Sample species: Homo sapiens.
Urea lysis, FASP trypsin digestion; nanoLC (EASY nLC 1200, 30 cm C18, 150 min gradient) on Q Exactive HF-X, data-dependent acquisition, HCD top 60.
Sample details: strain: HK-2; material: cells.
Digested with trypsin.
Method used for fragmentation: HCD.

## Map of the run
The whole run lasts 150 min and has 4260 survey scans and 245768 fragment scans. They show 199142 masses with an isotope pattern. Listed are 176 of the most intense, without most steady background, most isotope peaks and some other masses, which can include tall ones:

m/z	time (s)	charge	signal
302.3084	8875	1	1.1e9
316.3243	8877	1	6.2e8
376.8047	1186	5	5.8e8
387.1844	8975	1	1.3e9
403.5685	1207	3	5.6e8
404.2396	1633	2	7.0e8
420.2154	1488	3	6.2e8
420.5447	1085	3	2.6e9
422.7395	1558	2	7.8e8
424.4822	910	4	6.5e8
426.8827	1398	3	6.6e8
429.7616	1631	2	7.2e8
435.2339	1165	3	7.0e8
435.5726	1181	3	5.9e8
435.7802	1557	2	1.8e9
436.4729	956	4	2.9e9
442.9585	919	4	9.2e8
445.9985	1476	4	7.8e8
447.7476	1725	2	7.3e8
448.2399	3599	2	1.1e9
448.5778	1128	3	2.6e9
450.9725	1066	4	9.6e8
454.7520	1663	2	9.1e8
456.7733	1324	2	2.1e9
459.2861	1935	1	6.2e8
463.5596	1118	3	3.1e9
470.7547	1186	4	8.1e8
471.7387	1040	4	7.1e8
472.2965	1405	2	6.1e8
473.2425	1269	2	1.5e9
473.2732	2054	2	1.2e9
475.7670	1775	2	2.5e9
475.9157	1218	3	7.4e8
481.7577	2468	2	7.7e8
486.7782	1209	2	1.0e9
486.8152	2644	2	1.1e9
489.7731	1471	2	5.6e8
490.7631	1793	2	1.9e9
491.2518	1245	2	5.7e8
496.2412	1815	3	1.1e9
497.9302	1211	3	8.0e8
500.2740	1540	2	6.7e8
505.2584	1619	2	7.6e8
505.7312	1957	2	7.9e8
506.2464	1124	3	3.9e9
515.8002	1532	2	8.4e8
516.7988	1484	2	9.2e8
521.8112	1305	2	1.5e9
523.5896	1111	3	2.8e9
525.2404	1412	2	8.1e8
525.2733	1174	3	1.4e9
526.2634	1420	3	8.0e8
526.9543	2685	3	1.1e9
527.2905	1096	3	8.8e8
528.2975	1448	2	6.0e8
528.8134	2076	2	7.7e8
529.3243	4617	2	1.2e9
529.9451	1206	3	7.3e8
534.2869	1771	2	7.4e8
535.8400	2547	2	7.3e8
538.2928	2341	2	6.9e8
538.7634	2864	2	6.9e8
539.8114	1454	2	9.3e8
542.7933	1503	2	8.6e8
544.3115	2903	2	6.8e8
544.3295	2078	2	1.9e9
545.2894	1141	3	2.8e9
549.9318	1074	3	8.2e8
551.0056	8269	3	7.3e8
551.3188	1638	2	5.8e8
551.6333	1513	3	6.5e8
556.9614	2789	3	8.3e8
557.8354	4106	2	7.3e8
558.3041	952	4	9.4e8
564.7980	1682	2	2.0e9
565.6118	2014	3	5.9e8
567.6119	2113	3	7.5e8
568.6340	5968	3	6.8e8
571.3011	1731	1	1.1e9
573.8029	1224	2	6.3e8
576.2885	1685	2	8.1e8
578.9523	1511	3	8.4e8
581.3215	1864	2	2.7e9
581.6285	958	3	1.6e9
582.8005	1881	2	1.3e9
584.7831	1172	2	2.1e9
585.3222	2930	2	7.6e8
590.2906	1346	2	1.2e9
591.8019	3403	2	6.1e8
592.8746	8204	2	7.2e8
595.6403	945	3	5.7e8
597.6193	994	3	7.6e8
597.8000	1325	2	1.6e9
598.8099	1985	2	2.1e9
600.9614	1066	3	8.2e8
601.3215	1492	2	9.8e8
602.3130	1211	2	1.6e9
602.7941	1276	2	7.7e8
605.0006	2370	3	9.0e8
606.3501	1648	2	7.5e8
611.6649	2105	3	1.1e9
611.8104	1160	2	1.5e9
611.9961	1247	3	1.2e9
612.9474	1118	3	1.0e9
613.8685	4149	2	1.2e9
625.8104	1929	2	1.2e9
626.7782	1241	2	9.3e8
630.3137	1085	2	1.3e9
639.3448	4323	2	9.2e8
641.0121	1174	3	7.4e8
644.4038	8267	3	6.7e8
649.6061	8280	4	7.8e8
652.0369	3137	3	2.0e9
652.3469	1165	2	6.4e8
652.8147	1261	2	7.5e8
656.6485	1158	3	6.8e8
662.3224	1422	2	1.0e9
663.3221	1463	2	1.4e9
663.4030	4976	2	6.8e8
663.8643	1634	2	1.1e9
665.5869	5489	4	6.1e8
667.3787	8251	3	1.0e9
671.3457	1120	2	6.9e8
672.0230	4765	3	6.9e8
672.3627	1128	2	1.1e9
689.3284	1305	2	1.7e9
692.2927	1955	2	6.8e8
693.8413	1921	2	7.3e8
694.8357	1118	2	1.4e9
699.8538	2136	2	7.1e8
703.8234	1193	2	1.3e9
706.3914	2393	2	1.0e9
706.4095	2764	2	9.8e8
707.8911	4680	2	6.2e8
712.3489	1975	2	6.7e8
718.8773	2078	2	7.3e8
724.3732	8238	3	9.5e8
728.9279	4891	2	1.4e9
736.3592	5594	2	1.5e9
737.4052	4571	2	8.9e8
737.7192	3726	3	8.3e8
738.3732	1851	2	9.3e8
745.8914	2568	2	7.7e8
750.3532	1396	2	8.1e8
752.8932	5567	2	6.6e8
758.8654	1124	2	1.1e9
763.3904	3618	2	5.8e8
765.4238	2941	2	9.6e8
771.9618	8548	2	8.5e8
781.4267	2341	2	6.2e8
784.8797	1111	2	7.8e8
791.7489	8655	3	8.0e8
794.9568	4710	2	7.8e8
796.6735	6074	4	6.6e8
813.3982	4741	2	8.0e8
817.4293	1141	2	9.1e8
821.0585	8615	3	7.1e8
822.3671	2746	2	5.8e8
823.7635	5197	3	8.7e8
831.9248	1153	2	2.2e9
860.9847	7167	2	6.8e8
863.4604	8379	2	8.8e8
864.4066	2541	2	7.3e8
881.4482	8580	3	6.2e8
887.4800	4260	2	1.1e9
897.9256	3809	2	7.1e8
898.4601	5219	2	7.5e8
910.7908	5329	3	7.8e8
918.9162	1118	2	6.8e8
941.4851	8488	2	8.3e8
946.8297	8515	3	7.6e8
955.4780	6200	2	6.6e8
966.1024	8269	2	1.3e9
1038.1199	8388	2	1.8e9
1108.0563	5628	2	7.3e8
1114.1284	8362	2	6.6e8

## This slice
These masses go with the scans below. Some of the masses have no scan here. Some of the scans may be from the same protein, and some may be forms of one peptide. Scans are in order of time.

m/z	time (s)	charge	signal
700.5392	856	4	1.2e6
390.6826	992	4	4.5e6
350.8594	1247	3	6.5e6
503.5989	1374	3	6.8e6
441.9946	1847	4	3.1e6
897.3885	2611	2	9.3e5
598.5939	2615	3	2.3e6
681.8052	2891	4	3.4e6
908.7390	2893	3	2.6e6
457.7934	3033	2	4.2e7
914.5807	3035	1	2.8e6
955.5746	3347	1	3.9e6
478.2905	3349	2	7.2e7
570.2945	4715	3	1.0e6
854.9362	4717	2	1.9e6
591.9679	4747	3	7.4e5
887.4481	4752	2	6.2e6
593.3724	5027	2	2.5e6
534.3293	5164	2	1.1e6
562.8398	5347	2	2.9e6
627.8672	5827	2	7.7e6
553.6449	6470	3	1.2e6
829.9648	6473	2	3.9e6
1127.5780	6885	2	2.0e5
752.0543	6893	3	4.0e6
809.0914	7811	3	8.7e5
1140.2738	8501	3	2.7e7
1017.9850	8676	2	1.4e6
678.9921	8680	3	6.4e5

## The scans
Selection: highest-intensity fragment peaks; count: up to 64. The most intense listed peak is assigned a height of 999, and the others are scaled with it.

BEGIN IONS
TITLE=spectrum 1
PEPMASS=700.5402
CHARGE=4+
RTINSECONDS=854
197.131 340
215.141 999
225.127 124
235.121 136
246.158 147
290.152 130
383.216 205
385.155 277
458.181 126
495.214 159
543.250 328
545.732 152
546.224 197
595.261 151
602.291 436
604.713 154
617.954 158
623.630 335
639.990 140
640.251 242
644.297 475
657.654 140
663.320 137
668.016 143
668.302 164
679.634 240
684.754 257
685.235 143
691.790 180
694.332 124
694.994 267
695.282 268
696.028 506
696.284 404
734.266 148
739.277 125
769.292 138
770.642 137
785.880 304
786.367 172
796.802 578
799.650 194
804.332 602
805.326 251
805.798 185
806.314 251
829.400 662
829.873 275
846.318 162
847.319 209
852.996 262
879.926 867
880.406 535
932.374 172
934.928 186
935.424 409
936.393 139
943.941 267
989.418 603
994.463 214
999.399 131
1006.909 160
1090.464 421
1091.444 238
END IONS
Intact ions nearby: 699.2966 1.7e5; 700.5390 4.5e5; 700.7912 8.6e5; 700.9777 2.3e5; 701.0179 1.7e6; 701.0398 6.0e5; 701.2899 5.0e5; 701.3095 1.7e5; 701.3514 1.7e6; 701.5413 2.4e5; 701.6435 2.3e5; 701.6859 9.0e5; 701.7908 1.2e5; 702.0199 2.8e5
Fragment ions: 246.16 y2 +AR | 383.22 y3 +H | 543.25 y4 +C[Carbamidomethyl] | 644.30 y5 +T | 804.33 y6 +C[Carbamidomethyl] | 932.37 y7 +Q | 989.42 y8 +G | 495.21 y8 2+ | 1090.46 y9 +T | 545.73 y9 2+ | 595.26 y10 2+ +V | 1006.91 y17 2+ | 770.64 y19 3+ +C[Carbamidomethyl]H | 799.65 y20 3+ +S | 853.00 y21 3+ +C[Carbamidomethyl] | 805.80 b13 2+ | 806.31 b20 3+ | 458.18 y7-NH3 2+ | 225.13 b2-H2O | 385.16 b3-H2O | 769.29 b6-H2O | 739.28 b12-H2O 2+ | 796.80 b13-H2O 2+ | 846.32 b14-H2O 2+ | 215.14 a2 | 696.03 p-H2O 4+ | 696.28 p-NH3 4+ | 235.12 HP internal
Ranked matches: {"ELC[Carbamidomethyl]SC[Carbamidomethyl]HPHGQC[Carbamidomethyl]EDVTGQC[Carbamidomethyl]TC[Carbamidomethyl]HAR": "99%"}
Protein: Scavenger receptor class F member 2 (SCARF2, Q96GP6)

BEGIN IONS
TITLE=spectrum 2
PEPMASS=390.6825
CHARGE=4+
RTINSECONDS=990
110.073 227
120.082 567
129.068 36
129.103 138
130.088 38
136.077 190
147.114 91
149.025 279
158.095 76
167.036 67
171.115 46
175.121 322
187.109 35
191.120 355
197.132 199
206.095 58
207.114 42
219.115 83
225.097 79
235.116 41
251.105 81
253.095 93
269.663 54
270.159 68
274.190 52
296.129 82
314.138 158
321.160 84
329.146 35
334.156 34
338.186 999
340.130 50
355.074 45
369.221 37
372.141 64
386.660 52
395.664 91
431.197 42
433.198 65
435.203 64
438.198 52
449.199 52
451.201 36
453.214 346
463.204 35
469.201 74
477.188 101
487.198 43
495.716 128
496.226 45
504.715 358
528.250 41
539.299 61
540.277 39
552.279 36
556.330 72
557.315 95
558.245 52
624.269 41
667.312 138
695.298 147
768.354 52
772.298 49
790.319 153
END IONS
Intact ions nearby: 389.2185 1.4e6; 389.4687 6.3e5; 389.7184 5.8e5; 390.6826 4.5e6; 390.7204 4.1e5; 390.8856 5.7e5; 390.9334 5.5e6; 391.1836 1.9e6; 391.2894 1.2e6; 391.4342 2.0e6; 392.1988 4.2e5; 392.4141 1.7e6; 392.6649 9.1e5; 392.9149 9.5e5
Fragment ions: 175.12 y1 +R | 338.19 y2 +Y | 453.21 y3 +D | 552.28 y4 +V | 667.31 y5 +D | 334.16 y5 2+ | 768.35 y6 +T | 219.12 b2 +AF | 558.25 b5 +SHD | 695.30 b6 +H | 504.72 b9 2+ +PTD | 158.10 y1-NH3 | 321.16 y2-NH3 | 435.20 y3-H2O | 438.20 b8-H2O 2+ | 495.72 b9-H2O 2+ | 191.12 a2 | 253.10 HD internal | 296.13 PTD-H2O internal | 314.14 PTD internal | 340.13 SHD internal | 451.20 DHPT internal | 477.19 SHDH internal | 487.20 FSHD internal | 110.07 H immonium | 120.08 F immonium | 136.08 Y immonium
Ranked matches: {"AFSHDHPTDVDYR": "99%"}
Protein: Pescadillo homolog (PES1, O00541)

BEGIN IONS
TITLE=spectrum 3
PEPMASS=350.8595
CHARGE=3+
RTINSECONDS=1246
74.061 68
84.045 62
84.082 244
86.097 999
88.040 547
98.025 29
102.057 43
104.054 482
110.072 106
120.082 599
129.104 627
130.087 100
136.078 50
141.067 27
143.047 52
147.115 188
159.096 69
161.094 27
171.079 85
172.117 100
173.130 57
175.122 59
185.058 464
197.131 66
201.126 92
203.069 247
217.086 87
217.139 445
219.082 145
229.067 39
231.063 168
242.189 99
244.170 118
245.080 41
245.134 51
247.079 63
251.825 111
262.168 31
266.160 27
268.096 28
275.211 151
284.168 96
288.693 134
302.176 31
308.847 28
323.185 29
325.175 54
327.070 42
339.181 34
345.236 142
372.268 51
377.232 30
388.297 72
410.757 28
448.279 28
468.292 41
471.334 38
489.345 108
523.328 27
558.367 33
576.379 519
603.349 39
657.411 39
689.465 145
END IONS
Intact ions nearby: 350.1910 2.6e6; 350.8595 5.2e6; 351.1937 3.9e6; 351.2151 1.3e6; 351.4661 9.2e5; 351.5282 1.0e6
Fragment ions: 147.12 y1 +K | 74.06 y1 2+ | 275.21 y2 +K | 388.30 y3 +L | 489.35 y4 +T | 576.38 y5 +S | 288.69 y5 2+ | 689.47 y6 +I | 345.24 y6 2+ | 410.76 y7 2+ +M | 231.06 b2 +DD | 129.10 y1-H2O | 130.09 y1-NH3 | 471.33 y4-H2O | 558.37 y5-H2O | 88.04 a1 | 203.07 a2 | 173.13 IS-CO internal | 201.13 IS internal | 217.14 MI-CO internal | 219.08 DM-CO internal | 242.19 LK internal | 245.13 MI internal | 247.08 DM internal | 302.18 IST internal | 84.08 K-NH3 immonium | 86.10 L/I immonium | 104.05 M immonium
Ranked matches: {"DDMISTLKK": "99%"}
Protein: T-complex protein 1 subunit gamma (CCT3, P49368)

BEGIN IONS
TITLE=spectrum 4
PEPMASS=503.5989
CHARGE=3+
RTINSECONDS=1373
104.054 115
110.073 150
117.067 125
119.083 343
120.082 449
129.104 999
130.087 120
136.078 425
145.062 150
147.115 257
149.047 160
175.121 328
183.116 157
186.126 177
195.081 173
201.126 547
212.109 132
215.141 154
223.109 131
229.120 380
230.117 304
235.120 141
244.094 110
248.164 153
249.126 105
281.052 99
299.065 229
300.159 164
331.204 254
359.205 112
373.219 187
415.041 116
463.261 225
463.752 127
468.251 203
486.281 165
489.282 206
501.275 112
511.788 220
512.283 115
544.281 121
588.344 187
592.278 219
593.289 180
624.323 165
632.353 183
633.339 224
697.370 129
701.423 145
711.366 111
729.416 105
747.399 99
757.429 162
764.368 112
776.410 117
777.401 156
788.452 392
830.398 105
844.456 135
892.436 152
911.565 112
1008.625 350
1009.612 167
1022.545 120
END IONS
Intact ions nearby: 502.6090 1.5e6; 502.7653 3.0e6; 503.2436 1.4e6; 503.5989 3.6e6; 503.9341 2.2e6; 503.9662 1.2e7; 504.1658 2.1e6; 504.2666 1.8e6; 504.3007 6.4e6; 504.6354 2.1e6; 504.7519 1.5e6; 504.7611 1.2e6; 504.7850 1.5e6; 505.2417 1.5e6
Fragment ions: 175.12 y1 +R | 632.35 y5 | 788.45 y7 +GV | 463.26 y8 2+ +H | 1022.55 y9 +P | 511.79 y9 2+ | 633.34 y11 2+ +EN | 711.37 y13 2+ +GV | 145.06 b2 +SG | 624.32 y11-H2O 2+ | 117.07 a2 | 110.07 H immonium
Ranked matches: {"SGVENPHGVWAVTR": "99%"}
Protein: Prolyl 3-hydroxylase 3 (P3H3, Q8IVL6)

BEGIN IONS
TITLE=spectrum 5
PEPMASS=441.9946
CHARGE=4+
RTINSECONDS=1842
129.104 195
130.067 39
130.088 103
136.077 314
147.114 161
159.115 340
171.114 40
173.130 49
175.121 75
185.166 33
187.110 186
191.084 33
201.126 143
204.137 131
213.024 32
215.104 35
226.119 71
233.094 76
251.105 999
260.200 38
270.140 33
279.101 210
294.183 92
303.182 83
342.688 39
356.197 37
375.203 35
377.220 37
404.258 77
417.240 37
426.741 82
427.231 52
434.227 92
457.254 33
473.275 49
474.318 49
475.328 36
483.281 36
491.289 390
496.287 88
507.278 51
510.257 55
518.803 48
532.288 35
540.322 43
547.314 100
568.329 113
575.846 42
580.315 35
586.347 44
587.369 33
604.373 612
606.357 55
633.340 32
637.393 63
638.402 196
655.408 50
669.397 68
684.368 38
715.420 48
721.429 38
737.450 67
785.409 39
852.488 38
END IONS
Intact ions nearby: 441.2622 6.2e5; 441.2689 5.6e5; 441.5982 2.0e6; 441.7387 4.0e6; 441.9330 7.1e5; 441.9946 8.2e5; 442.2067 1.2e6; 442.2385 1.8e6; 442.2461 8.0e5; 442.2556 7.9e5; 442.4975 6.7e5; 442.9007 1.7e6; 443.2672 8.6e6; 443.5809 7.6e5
Fragment ions: 175.12 y1 +R | 434.23 y3 +VC[Carbamidomethyl] | 547.31 y4 +L | 684.37 y5 +H | 342.69 y5 2+ | 785.41 y6 +T | 510.26 y8 2+ +SF | 496.29 b4 | 633.34 b5 +H | 417.24 b7 2+ +LS | 532.29 b9-H2O 2+
Ranked matches: {"ERPLHLSFTHLVC[Carbamidomethyl]R": "60%"}
Protein: Prolyl 3-hydroxylase 3 (P3H3, Q8IVL6), if the peptide is right

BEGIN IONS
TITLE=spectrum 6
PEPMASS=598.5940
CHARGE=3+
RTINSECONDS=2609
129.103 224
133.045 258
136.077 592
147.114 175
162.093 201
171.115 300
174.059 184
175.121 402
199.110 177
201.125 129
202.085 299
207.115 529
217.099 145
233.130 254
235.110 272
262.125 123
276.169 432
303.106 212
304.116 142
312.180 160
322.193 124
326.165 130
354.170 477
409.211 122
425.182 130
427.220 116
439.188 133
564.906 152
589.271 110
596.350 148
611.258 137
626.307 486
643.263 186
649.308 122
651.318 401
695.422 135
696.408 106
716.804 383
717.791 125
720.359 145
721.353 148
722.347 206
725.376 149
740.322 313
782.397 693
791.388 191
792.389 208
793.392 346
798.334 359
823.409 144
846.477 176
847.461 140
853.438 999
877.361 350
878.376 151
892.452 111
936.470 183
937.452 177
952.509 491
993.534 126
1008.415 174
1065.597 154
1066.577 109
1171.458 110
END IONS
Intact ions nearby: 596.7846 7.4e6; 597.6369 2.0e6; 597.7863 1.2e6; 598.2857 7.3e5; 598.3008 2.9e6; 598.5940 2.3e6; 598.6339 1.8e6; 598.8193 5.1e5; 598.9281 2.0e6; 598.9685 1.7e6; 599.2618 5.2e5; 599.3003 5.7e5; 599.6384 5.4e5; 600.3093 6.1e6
Fragment ions: 175.12 y1 +R | 611.26 y4 +C[Carbamidomethyl]FE | 740.32 y5 +E | 877.36 y6 +H | 439.19 y6 2+ | 1008.42 y7 +M | 1171.46 y8 +Y | 643.26 y9 2+ +N | 716.80 y10 2+ +F | 798.33 y11 2+ +Y | 564.91 y12 3+ +P | 199.11 b2 +TP | 171.12 a2 | 133.05 C(cam) immonium | 136.08 Y immonium
Ranked matches: {"TPYFNYMHEC[Carbamidomethyl]FER": "99%"}
Protein: Sorting nexin-27 (SNX27, Q96L92)

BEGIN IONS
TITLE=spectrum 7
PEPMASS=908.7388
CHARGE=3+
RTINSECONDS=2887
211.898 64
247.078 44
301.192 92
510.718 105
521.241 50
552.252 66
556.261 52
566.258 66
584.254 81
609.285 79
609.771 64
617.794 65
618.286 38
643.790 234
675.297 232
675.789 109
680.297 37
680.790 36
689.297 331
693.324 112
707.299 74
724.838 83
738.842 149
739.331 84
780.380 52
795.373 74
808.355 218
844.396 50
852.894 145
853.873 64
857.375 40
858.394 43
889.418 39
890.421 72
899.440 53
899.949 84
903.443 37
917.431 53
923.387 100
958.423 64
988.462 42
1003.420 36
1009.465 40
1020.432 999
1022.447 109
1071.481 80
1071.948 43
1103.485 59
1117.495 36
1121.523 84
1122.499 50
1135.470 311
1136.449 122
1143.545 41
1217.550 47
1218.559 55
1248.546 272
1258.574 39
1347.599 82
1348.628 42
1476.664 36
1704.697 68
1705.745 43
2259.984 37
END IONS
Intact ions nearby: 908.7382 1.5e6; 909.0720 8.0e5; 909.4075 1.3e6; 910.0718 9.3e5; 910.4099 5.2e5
Fragment ions: 521.24 y3 +C[Carbamidomethyl]WR | 707.30 y5 +GE | 808.36 y6 +T | 923.39 y7 +D | 1020.43 y8 +P | 510.72 y8 2+ | 1135.47 y9 +D | 1248.55 y10 +L | 1347.60 y11 +V | 1022.45 y17 2+ | 247.08 b2 +MD | 584.25 b5 +LSH | 780.38 b7 +PV | 917.43 b8 +H | 988.46 b9 +A | 1103.49 b10 +D | 552.25 b10 2+ | 1217.55 b11 +N | 609.29 b11 2+ | 689.30 b12 2+ +C[Carbamidomethyl] | 1476.66 b13 +V | 738.84 b13 2+ | 795.37 b14 2+ +L | 852.89 b15 2+ +D | 1009.47 b18 2+ +PDT | 1003.42 y8-NH3 | 2259.98 y19-H2O | 899.44 b8-H2O | 680.30 b12-H2O 2+ | 680.79 b12-NH3 2+ | 556.26 a5 | 1218.56 b11 isotope
Ranked matches: {"MDLSHPVHADNC[Carbamidomethyl]VLDPDTGEC[Carbamidomethyl]WR": "99%"}
Protein: Prolyl 3-hydroxylase 3 (P3H3, Q8IVL6)

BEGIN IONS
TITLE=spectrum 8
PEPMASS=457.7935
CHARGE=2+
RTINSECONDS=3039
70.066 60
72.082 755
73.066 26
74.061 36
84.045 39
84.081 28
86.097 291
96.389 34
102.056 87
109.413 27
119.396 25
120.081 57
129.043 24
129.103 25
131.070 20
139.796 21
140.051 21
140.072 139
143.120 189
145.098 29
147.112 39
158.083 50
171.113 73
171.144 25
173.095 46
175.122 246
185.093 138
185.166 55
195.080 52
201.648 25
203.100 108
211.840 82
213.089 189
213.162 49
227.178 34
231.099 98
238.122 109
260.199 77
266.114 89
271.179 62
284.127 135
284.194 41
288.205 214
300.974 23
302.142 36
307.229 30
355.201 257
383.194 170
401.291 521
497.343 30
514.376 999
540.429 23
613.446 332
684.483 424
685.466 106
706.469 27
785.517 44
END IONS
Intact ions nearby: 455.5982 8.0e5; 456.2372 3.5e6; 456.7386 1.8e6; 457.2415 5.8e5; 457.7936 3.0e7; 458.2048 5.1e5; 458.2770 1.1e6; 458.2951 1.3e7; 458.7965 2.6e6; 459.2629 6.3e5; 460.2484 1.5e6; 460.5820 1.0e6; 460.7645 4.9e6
Fragment ions: 175.12 y1 +R | 288.21 y2 +L | 401.29 y3 +L | 514.38 y4 +L | 613.45 y5 +V | 307.23 y5 2+ | 684.48 y6 +A | 785.52 y7 +T | 231.10 b2 +ET | 302.14 b3 +A | 271.18 y2-NH3 | 497.34 y4-NH3 | 213.09 b2-H2O | 284.13 b3-H2O | 383.19 b4-H2O | 102.06 a1 | 203.10 a2 | 143.12 AV-CO internal | 145.10 TA-CO internal | 171.11 AV internal | 173.10 TA internal | 185.17 VL-CO internal | 213.16 VL internal | 227.18 LL internal | 72.08 V immonium | 74.06 T immonium | 84.05 E-H2O immonium | 86.10 L/I immonium
Ranked matches: {"ETAVLLLR": "99%"}
Protein: T-complex protein 1 subunit gamma (CCT3, P49368)

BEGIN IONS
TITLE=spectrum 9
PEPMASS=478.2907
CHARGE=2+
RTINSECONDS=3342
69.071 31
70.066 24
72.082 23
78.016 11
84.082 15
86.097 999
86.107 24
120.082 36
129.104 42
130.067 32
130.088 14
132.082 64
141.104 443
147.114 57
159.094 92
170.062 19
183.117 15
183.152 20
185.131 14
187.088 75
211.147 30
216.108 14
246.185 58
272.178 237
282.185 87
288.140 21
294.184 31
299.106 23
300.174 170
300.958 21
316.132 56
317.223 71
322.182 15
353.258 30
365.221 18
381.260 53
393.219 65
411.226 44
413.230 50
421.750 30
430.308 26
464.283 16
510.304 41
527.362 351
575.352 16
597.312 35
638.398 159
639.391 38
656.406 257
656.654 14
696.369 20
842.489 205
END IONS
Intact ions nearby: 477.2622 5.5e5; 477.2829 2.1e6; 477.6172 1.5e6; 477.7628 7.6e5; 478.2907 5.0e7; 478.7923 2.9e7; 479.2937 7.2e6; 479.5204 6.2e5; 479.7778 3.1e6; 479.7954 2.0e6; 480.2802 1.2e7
Fragment ions: 147.11 y1 +K | 246.19 y2 +V | 317.22 y3 +A | 430.31 y4 +L | 527.36 y5 +P | 656.41 y6 +E | 842.49 y7 +W | 421.75 y7 2+ | 300.17 b2 +IW | 129.10 y1-H2O | 130.09 y1-NH3 | 638.40 y6-H2O | 413.23 y7-NH3 2+ | 272.18 a2 | 183.15 PL-CO internal | 185.13 LA internal | 211.15 PL internal | 282.19 PLA internal | 288.14 WE-CO internal | 316.13 WE internal | 70.07 P immonium | 72.08 V immonium | 84.08 K-NH3 immonium | 86.10 L/I immonium | 159.09 W immonium
Ranked matches: {"IWEPLAVK": "99%"}
Protein: T-complex protein 1 subunit gamma (CCT3, P49368)

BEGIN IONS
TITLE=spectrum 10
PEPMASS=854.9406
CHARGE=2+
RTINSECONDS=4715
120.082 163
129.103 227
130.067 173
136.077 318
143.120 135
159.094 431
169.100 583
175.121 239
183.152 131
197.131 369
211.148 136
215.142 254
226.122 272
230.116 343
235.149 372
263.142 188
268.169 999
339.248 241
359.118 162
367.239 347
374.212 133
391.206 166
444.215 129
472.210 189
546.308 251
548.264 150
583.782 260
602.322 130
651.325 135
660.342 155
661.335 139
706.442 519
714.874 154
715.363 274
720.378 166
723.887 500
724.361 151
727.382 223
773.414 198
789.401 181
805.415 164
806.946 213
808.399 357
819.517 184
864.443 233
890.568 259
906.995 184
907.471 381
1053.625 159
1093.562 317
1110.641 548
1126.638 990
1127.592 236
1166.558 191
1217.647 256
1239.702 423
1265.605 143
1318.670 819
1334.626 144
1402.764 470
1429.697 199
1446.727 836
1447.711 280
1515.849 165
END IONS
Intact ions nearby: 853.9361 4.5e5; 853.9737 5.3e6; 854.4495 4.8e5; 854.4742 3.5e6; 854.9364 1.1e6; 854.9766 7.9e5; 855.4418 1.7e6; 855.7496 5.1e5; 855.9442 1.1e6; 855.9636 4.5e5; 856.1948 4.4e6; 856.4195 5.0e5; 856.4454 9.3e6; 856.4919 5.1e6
Fragment ions: 175.12 y1 +R | 546.31 y5 | 661.34 y6 +D | 808.40 y7 +F | 907.47 y8 +V | 1093.56 y9 +W | 1318.67 y11 +PQ | 1446.73 y12 +Q | 773.41 y13 2+ +V | 263.14 b2 +YV | 391.21 b3 +Q | 651.33 y11-NH3 2+ | 1429.70 y12-NH3 | 714.87 y12-H2O 2+ | 715.36 y12-NH3 2+ | 235.15 a2 | 120.08 F immonium | 136.08 Y immonium | 159.09 W immonium
Ranked matches: {"YVQPQWVFDSVNAR": "99%"}
Protein: Pescadillo homolog (PES1, O00541)

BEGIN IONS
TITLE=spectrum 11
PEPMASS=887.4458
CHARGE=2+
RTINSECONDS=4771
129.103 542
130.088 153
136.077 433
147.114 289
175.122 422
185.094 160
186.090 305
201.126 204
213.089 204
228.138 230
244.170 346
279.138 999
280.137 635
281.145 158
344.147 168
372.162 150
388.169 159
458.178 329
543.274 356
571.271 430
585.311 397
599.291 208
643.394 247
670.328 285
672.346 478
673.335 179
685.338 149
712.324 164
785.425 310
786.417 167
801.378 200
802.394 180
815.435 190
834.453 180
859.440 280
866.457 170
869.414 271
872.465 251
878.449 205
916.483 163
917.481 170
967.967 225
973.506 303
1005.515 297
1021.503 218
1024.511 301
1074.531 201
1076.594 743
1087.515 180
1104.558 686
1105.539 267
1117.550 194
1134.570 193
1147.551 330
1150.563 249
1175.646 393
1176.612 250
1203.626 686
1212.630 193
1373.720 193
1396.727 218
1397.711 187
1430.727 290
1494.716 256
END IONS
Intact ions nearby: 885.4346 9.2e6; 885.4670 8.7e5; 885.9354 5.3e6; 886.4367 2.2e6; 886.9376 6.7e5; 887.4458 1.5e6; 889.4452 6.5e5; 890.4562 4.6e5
Fragment ions: 175.12 y1 +R | 643.39 y6 | 872.47 y8 +ND | 973.51 y9 +T | 1104.56 y10 +M | 1203.63 y11 +V | 1373.72 y13 +GI | 1430.73 y14 +G | 213.09 b2 +DP | 458.18 b5 +MGG | 571.27 b6 +I | 670.33 b7 +V | 801.38 b8 +M | 1087.52 y10-NH3 | 185.09 a2 | 878.45 p-H2O 2+ | 228.14 GGI internal
Ranked matches: {"DPMGGIVMTNDGNAILR": "99%"}
Protein: T-complex protein 1 subunit gamma (CCT3, P49368)

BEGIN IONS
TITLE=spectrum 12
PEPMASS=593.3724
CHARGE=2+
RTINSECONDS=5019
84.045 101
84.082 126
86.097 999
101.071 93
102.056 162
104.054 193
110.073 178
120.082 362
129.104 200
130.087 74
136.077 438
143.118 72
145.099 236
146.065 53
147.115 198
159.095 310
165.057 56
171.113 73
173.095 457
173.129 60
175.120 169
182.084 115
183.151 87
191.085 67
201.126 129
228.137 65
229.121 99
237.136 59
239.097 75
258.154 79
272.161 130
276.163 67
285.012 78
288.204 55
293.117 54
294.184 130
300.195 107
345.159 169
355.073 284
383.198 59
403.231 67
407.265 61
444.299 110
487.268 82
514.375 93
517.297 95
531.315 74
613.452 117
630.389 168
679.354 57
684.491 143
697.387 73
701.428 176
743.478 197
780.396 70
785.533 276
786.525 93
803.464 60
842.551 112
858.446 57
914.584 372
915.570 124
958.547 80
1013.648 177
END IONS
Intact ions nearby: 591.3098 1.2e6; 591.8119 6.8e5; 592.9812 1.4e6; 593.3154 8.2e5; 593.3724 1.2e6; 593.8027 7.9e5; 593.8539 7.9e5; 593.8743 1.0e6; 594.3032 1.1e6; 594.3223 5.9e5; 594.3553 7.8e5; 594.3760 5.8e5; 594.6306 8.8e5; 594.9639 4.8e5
Relative to scan 8, this peptide measures about 271.16 Da heavier. Recurring here: scan 8's y1, y2, y4, y5, y6 and y7.
Fragment ions: 175.12 y1 +R | 288.20 y2 +L | 514.38 y4 +LL | 613.45 y5 +V | 684.49 y6 +A | 785.53 y7 +T | 914.58 y8 +E | 1013.65 y9 +V | 173.10 b2 +TA | 272.16 b3 +V | 383.20 b4-H2O | 145.10 a2 | 84.05 E-H2O immonium | 86.10 L/I immonium | 102.06 E immonium
Ranked matches: {"TAVETAVLLLR": "99%"}
Protein: T-complex protein 1 subunit gamma (CCT3, P49368)

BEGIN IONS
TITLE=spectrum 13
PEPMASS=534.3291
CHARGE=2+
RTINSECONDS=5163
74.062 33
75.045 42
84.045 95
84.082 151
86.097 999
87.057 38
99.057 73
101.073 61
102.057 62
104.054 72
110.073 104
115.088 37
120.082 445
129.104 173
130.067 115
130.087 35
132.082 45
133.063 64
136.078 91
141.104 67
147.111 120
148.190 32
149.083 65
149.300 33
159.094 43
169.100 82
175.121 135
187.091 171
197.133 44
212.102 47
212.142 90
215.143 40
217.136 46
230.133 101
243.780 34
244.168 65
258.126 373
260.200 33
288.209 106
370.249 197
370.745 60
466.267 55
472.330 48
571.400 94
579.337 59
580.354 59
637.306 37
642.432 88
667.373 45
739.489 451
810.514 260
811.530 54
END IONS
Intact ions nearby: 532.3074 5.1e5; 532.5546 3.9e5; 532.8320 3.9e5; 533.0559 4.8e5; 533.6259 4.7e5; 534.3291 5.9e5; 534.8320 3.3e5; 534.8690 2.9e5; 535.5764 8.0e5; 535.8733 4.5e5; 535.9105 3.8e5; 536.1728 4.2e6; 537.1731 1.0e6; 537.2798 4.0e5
Fragment ions: 175.12 y1 +R | 288.21 y2 +L | 472.33 y4 +AL | 571.40 y5 +V | 642.43 y6 +A | 739.49 y7 +P | 370.25 y7 2+ | 258.13 b2 +AW | 230.13 a2 | 141.10 AP-CO internal | 169.10 AP internal | 86.10 L/I immonium | 159.09 W immonium
Ranked matches: {"AWAPAVALLR": "99%"}
Protein: Prolyl 3-hydroxylase 3 (P3H3, Q8IVL6)

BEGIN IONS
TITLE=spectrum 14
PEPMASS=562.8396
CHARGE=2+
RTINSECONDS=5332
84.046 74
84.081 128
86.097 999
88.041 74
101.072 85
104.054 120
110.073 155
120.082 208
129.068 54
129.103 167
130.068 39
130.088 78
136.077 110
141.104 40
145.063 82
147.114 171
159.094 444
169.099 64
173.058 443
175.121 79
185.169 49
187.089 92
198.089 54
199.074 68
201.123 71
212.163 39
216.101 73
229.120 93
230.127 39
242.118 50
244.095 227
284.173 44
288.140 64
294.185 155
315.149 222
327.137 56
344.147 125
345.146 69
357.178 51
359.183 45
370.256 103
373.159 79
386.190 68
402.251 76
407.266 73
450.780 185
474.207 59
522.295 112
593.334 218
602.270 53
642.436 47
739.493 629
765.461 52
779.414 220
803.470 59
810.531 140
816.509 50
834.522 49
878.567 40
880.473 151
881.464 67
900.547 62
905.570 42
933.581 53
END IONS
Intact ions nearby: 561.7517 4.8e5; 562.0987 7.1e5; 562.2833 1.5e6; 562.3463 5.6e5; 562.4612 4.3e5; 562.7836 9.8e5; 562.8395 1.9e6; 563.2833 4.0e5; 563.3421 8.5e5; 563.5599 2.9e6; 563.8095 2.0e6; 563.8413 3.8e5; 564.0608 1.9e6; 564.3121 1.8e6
Relative to scan 13, the neutral mass is about 57.02 Da heavier. The peaks in common include that scan's y1, y6 and y7. Shifted by that mass: that scan's b2 to 315.15 (b3 here).
Fragment ions: 175.12 y1 +R | 642.44 y6 | 739.49 y7 +P | 810.53 y8 +A | 129.07 b2 +GA | 315.15 b3 +W | 386.19 b4 +A | 101.07 a2 | 86.10 L/I immonium | 159.09 W immonium
Ranked matches: {"GAWAPAVALLR": "99%"}
Protein: Prolyl 3-hydroxylase 3 (P3H3, Q8IVL6)

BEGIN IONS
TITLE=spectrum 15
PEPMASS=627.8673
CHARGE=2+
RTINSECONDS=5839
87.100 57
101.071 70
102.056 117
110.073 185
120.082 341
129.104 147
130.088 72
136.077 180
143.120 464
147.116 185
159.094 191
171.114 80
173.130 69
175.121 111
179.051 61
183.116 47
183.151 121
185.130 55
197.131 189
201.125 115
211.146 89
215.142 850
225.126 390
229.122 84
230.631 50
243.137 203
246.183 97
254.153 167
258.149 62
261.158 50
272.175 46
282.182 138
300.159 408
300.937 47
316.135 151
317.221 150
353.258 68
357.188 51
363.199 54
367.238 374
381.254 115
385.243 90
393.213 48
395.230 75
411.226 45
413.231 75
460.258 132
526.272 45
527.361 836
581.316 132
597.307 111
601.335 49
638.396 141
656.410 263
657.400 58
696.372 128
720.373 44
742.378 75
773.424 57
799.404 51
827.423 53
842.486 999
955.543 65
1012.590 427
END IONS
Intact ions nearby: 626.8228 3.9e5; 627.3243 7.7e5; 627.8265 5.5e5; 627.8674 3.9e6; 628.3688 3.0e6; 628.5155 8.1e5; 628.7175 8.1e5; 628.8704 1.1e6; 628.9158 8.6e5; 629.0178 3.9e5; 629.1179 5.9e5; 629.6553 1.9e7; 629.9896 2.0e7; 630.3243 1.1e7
Against scan 9, the neutral mass is about 299.15 Da heavier. Shared peaks include that scan's y1, y2, y3, y5, y6 and y7.
Fragment ions: 147.12 y1 +K | 246.18 y2 +V | 317.22 y3 +A | 527.36 y5 +PL | 656.41 y6 +E | 842.49 y7 +W | 1012.59 y9 +GI | 243.14 b2 +EL | 300.16 b3 +G | 129.10 y1-H2O | 130.09 y1-NH3 | 638.40 y6-H2O | 413.23 y7-NH3 2+ | 225.13 b2-H2O | 395.23 b4-H2O | 581.32 b5-H2O | 102.06 a1 | 215.14 a2 | 143.12 LG-CO internal | 171.11 LG internal | 183.15 PL-CO internal | 185.13 LA internal | 211.15 PL internal | 282.18 PLA internal | 316.14 WE internal | 381.25 PLAV internal | 411.23 EPLA internal | 526.27 IWEP internal | 159.09 W immonium
Ranked matches: {"ELGIWEPLAVK": "99%"}
Protein: T-complex protein 1 subunit gamma (CCT3, P49368)

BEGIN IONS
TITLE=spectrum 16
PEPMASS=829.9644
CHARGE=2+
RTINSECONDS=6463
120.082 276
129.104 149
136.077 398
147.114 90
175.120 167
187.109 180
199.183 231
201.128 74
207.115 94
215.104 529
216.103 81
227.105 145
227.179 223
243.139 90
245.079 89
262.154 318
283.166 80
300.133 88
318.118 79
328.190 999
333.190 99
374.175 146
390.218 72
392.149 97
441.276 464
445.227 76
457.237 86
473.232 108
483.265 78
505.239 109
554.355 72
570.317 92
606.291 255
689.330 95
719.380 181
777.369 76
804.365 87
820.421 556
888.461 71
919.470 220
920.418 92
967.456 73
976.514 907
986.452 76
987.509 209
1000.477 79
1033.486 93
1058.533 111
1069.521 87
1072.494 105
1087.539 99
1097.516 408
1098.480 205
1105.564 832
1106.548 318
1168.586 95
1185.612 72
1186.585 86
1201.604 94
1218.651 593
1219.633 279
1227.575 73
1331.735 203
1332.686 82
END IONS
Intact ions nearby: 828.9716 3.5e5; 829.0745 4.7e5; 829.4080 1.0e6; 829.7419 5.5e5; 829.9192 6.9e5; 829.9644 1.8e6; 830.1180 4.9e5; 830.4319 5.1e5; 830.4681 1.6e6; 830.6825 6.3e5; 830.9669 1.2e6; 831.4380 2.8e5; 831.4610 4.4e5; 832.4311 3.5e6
Fragment ions: 175.12 y1 +R | 262.15 y2 +S | 505.24 y4 +QD | 606.29 y5 +T | 719.38 y6 +L | 820.42 y7 +T | 976.51 y9 +GV | 1105.56 y10 +E | 1218.65 y11 +L | 1331.74 y12 +L | 215.10 b2 +DV | 328.19 b3 +L | 441.28 b4 +L | 554.36 b5 +L | 1087.54 y10-H2O | 1201.60 y11-NH3 | 187.11 a2 | 199.18 LL-CO internal | 227.18 LL internal
Ranked matches: {"DVLLLEGVTLTQDSR": "99%"}
Protein: Prolyl 3-hydroxylase 3 (P3H3, Q8IVL6)

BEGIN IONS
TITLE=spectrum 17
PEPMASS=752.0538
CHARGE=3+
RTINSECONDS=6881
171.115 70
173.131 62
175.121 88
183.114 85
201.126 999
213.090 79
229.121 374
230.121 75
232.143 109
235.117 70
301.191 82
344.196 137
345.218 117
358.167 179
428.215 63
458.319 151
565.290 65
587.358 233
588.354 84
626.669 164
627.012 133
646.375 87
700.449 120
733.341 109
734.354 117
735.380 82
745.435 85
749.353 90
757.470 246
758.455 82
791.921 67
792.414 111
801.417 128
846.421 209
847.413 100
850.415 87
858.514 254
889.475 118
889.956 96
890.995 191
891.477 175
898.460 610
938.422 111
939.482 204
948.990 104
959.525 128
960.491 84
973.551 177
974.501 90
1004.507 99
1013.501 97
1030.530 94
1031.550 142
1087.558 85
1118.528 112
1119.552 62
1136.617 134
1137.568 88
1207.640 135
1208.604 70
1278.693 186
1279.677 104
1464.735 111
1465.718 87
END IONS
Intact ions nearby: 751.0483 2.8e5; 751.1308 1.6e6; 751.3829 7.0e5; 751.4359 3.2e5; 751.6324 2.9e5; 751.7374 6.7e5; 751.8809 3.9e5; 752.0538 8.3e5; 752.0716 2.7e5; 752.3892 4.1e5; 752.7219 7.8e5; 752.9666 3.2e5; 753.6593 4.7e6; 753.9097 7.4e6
Fragment ions: 175.12 y1 +R | 232.14 y2 +G | 345.22 y3 +L | 458.32 y4 +L | 587.36 y5 +E | 700.45 y6 +L | 757.47 y7 +G | 858.51 y8 +T | 973.55 y9 +D | 1136.62 y10 +Y | 1207.64 y11 +A | 1278.69 y12 +A | 1464.74 y13 +W | 801.42 y14 2+ +H | 898.46 y16 2+ +PP | 948.99 y17 2+ +T | 1013.50 y18 2+ +E | 229.12 b2 +DL | 358.17 b3 +E | 1118.53 b10 | 749.35 b13 2+ +YDT | 1119.55 y10-NH3 | 792.41 y14-H2O 2+ | 889.48 y16-H2O 2+ | 889.96 y16-NH3 2+ | 1004.51 y18-H2O 2+ | 201.13 a2 | 171.12 GL internal
Ranked matches: {"DLETPPHWAAYDTGLELLGR": "99%"}
Protein: Prolyl 3-hydroxylase 3 (P3H3, Q8IVL6)

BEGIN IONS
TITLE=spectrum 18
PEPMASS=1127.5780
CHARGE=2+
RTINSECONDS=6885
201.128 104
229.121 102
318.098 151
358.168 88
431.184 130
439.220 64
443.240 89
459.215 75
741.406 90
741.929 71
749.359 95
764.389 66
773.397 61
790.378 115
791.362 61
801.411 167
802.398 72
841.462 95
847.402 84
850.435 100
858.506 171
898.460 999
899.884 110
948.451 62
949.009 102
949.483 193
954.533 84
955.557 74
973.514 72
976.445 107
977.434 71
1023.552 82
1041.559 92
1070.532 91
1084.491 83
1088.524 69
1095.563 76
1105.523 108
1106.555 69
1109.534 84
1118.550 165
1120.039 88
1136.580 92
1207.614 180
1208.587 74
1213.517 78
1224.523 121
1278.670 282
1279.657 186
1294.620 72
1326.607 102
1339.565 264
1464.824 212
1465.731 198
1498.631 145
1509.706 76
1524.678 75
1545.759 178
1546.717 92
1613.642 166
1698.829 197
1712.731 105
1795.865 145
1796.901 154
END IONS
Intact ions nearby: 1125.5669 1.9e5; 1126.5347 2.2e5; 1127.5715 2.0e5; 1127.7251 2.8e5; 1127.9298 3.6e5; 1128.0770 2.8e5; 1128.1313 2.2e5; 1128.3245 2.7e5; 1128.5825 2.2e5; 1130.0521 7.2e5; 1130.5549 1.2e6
Same neutral mass as scan 17, in a different charge state and at about the same time. Recurring here: that scan's b2, y8, y11, y12, y14 2+ and y16 2+.
Fragment ions: 858.51 y8 | 973.51 y9 +D | 1136.58 y10 +Y | 1207.61 y11 +A | 1278.67 y12 +A | 801.41 y14 2+ +HW | 1698.83 y15 +P | 898.46 y16 2+ +P | 229.12 b2 +DL | 459.22 b4 +ET | 790.38 b7 +PPH | 976.45 b8 +W | 841.46 y8-NH3 | 1118.55 p-H2O 2+
Ranked matches: {"DLETPPHWAAYDTGLELLGR": "99%"}
Protein: Prolyl 3-hydroxylase 3 (P3H3, Q8IVL6)

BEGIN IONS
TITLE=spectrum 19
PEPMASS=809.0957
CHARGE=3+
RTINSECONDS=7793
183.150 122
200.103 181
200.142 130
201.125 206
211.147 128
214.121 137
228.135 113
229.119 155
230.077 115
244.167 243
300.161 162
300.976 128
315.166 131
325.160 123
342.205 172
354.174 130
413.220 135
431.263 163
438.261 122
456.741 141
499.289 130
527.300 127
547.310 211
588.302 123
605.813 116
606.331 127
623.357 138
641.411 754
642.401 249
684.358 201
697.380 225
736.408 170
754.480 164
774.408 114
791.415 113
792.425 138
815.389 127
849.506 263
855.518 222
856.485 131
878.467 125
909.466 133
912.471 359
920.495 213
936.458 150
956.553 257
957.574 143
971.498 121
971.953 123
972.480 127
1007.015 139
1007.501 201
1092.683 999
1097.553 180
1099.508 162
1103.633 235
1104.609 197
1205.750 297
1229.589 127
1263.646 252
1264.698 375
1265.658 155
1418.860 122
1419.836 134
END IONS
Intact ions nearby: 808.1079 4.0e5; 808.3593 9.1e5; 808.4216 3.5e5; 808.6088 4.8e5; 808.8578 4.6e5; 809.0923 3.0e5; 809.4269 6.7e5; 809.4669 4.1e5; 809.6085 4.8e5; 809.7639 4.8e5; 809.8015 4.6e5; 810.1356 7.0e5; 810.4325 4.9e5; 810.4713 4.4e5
Fragment ions: 547.31 y4 | 684.36 y5 +H | 815.39 y6 +M | 912.47 y7 +P | 456.74 y7 2+ | 1097.55 y9 +AN | 971.50 y17 2+ | 1007.02 y18 2+ +A | 229.12 b2 +LD | 342.21 b3 +L | 697.38 b8 | 606.33 b12-H2O 2+ | 201.13 a2
Ranked matches: {"LDLAAAAAHTFFVANPMHLQMR": "90%"}
Protein: Prolyl 3-hydroxylase 3 (P3H3, Q8IVL6)

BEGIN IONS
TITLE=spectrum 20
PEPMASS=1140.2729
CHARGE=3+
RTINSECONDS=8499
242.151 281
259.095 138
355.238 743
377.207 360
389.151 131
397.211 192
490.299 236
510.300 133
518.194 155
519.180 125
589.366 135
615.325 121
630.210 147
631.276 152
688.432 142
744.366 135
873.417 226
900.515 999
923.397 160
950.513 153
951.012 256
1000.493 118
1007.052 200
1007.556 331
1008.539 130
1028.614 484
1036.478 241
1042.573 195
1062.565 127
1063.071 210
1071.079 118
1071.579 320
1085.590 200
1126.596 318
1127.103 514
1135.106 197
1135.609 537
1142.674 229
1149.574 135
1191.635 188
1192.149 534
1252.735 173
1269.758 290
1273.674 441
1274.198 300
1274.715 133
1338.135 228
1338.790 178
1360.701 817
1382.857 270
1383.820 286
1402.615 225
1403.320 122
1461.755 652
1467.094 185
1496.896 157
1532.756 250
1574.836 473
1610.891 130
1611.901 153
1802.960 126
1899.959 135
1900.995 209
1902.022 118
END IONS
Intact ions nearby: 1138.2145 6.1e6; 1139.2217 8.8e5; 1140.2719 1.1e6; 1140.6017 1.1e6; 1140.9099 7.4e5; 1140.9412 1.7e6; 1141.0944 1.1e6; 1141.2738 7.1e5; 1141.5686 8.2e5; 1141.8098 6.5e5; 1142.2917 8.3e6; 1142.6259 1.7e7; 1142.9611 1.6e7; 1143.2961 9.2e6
Fragment ions: 377.21 y3 +TEK | 490.30 y4 +I | 589.37 y5 +V | 688.43 y6 +V | 900.52 y8 +PD | 1028.61 y9 +K | 1383.82 y12 +IQ[Deamidated]L | 1496.90 y13 +I | 1901.00 y16 +C[Carbamidomethyl]ED | 951.01 y16 2+ | 1007.56 y17 2+ +L | 1071.58 y18 2+ +Q | 1135.61 y19 2+ +Q | 1192.15 y20 2+ +I | 1273.67 y21 2+ +Y | 1532.76 y25 2+ | 355.24 b3 +ILQ | 615.33 b5 +ME | 744.37 b6 +E | 873.42 b7 +E | 1036.48 b8 +Y | 1149.57 b9 +I | 1252.74 y11-H2O | 1062.57 y18-H2O 2+ | 1063.07 y18-NH3 2+ | 1126.60 y19-H2O 2+ | 1127.10 y19-NH3 2+ | 242.15 LQ internal | 259.10 EE internal | 389.15 QME internal | 518.19 QMEE internal | 519.18 MEEE internal
Ranked matches: {"ILQMEEEYIQQLC[Carbamidomethyl]EDIIQ[Deamidated]LKPDVVITEK": "20%", "ILQMEEEYIQQLC[Carbamidomethyl]EDIIQLKPDVVITEK via the M+1 peak": "10%", "ILQMEEEYIQ[Deamidated]QLC[Carbamidomethyl]EDIIQLKPDVVITEK": "10%", "ILQMEEEYIQQ[Deamidated]LC[Carbamidomethyl]EDIIQLKPDVVITEK": "5%"}
Protein: T-complex protein 1 subunit gamma (CCT3, P49368), if the peptide is right

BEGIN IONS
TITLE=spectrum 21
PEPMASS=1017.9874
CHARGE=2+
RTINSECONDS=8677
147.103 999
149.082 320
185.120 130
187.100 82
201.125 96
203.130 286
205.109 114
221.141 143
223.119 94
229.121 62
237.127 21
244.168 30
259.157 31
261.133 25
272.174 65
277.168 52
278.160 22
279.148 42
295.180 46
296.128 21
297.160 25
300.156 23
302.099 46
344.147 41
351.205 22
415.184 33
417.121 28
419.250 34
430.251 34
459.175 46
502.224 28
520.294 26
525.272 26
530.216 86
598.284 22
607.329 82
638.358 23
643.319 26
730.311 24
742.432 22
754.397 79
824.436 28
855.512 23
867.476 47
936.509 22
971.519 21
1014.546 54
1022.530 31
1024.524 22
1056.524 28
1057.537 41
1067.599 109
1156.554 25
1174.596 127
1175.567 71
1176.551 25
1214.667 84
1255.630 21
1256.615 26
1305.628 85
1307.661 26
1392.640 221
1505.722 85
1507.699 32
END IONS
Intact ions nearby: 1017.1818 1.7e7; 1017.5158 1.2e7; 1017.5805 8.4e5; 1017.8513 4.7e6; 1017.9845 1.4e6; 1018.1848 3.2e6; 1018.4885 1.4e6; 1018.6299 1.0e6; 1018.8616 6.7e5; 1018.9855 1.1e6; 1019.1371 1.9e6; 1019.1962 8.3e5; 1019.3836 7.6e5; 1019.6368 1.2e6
Fragment ions: 272.17 y2 +PR | 419.25 y3 +F | 520.29 y4 +T | 607.33 y5 +S | 754.40 y6 +F | 867.48 y7 +L | 1014.55 y8 +F | 1174.60 y9 +C[Carbamidomethyl] | 1305.63 y10 +M | 1392.64 y11 +S | 1505.72 y12 +L | 229.12 b2 +DL | 344.15 b3 +D | 459.18 b4 +D | 530.22 b5 +A | 1156.55 y9-H2O | 201.13 a2 | 300.16 DAL internal | 302.10 DDA internal | 415.18 LDDA internal
Ranked matches: {"DLDDALSMC[Carbamidomethyl]FLFSTFPR": "99%"}
Protein: Pescadillo homolog (PES1, O00541)
Likely also present: LATFLNYMSDVEAGGATVFPDLGAAIWPK, charge 3, m/z 1018.86; its peaks: 244.17 y2 | 430.25 y3 | 742.43 y7 | 855.51 y8 | 1067.60 y10 | 1214.67 y11

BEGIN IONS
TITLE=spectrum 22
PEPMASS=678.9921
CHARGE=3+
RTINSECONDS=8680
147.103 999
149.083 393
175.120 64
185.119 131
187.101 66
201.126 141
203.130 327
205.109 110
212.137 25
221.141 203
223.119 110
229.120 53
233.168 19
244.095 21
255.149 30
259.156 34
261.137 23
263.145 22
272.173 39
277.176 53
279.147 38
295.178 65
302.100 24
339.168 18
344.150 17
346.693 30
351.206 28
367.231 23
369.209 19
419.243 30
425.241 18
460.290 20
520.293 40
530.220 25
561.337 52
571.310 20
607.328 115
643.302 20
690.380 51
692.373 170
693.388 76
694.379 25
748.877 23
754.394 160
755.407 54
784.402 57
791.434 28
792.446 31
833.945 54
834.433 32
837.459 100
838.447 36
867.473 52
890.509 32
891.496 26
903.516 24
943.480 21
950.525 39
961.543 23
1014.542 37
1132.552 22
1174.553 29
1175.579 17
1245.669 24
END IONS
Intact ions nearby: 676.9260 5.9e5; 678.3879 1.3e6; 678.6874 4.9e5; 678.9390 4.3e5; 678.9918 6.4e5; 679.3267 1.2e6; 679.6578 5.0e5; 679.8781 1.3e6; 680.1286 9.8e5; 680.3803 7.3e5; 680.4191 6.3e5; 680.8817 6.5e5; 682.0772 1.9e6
Same neutral mass as scan 21, in a different charge state and at about the same time. Shared peaks include scan 21's b5, y2, y3, y4, y5, y6, y7 and y8.
Fragment ions: 175.12 y1 +R | 272.17 y2 +P | 419.24 y3 +F | 520.29 y4 +T | 607.33 y5 +S | 754.39 y6 +F | 867.47 y7 +L | 1014.54 y8 +F | 1174.55 y9 +C[Carbamidomethyl] | 229.12 b2 +DL | 344.15 b3 +D | 530.22 b5 +DA | 643.30 b6 +L | 255.15 y2-NH3 | 425.24 y7-H2O 2+ | 201.13 a2
Ranked matches: {"DLDDALSMC[Carbamidomethyl]FLFSTFPR": "99%"}
Protein: Pescadillo homolog (PES1, O00541)

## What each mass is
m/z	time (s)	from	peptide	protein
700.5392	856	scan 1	ELC[Carbamidomethyl]SC[Carbamidomethyl]HPHGQC[Carbamidomethyl]EDVTGQC[Carbamidomethyl]TC[Carbamidomethyl]HAR	SCARF2
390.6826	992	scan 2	AFSHDHPTDVDYR	PES1
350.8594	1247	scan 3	DDMISTLKK	CCT3
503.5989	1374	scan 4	SGVENPHGVWAVTR	P3H3
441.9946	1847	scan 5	ERPLHLSFTHLVC[Carbamidomethyl]R (uncertain)	P3H3, if the peptide is right
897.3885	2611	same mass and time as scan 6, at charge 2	TPYFNYMHEC[Carbamidomethyl]FER	SNX27
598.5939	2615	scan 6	TPYFNYMHEC[Carbamidomethyl]FER	SNX27
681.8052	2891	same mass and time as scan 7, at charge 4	MDLSHPVHADNC[Carbamidomethyl]VLDPDTGEC[Carbamidomethyl]WR	P3H3
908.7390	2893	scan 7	MDLSHPVHADNC[Carbamidomethyl]VLDPDTGEC[Carbamidomethyl]WR	P3H3
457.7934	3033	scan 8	ETAVLLLR	CCT3
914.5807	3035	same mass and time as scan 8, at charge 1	ETAVLLLR	CCT3
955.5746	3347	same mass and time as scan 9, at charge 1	IWEPLAVK	CCT3
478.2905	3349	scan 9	IWEPLAVK	CCT3
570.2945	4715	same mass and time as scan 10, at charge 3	YVQPQWVFDSVNAR	PES1
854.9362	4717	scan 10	YVQPQWVFDSVNAR	PES1
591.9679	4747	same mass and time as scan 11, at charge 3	DPMGGIVMTNDGNAILR	CCT3
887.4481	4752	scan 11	DPMGGIVMTNDGNAILR	CCT3
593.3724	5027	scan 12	TAVETAVLLLR	CCT3
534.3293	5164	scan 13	AWAPAVALLR	P3H3
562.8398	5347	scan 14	GAWAPAVALLR	P3H3
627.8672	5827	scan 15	ELGIWEPLAVK	CCT3
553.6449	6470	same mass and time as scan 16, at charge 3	DVLLLEGVTLTQDSR	P3H3
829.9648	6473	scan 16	DVLLLEGVTLTQDSR	P3H3
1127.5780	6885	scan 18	DLETPPHWAAYDTGLELLGR	P3H3
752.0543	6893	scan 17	DLETPPHWAAYDTGLELLGR	P3H3
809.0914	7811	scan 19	LDLAAAAAHTFFVANPMHLQMR	P3H3
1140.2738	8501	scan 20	ILQMEEEYIQQLC[Carbamidomethyl]EDIIQ[Deamidated]LKPDVVITEK (only a guess)	CCT3, if the peptide is right
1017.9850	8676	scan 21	DLDDALSMC[Carbamidomethyl]FLFSTFPR	PES1
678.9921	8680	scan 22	DLDDALSMC[Carbamidomethyl]FLFSTFPR	PES1

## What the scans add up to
- Scans 2, 10, 21 and 22: 3 peptides of Pescadillo homolog (PES1, O00541). These scans cover residues 133-149, 206-218 and 392-405 of its 588 residues.
- Scans 3, 8, 9, 11, 12 and 15: 6 peptides of T-complex protein 1 subunit gamma (CCT3, P49368). These scans cover residues 52-68, 131-139, 492-502 and 508-518 of its 545 residues. Scan 20 may belong here too.
- Scans 4, 7, 13, 14, 16, 17, 18 and 19: 7 peptides of Prolyl 3-hydroxylase 3 (P3H3, Q8IVL6). These scans cover residues 51-61, 170-191, 210-229, 445-459, 577-599 and 650-663 of its 736 residues. Scan 5 may belong here too.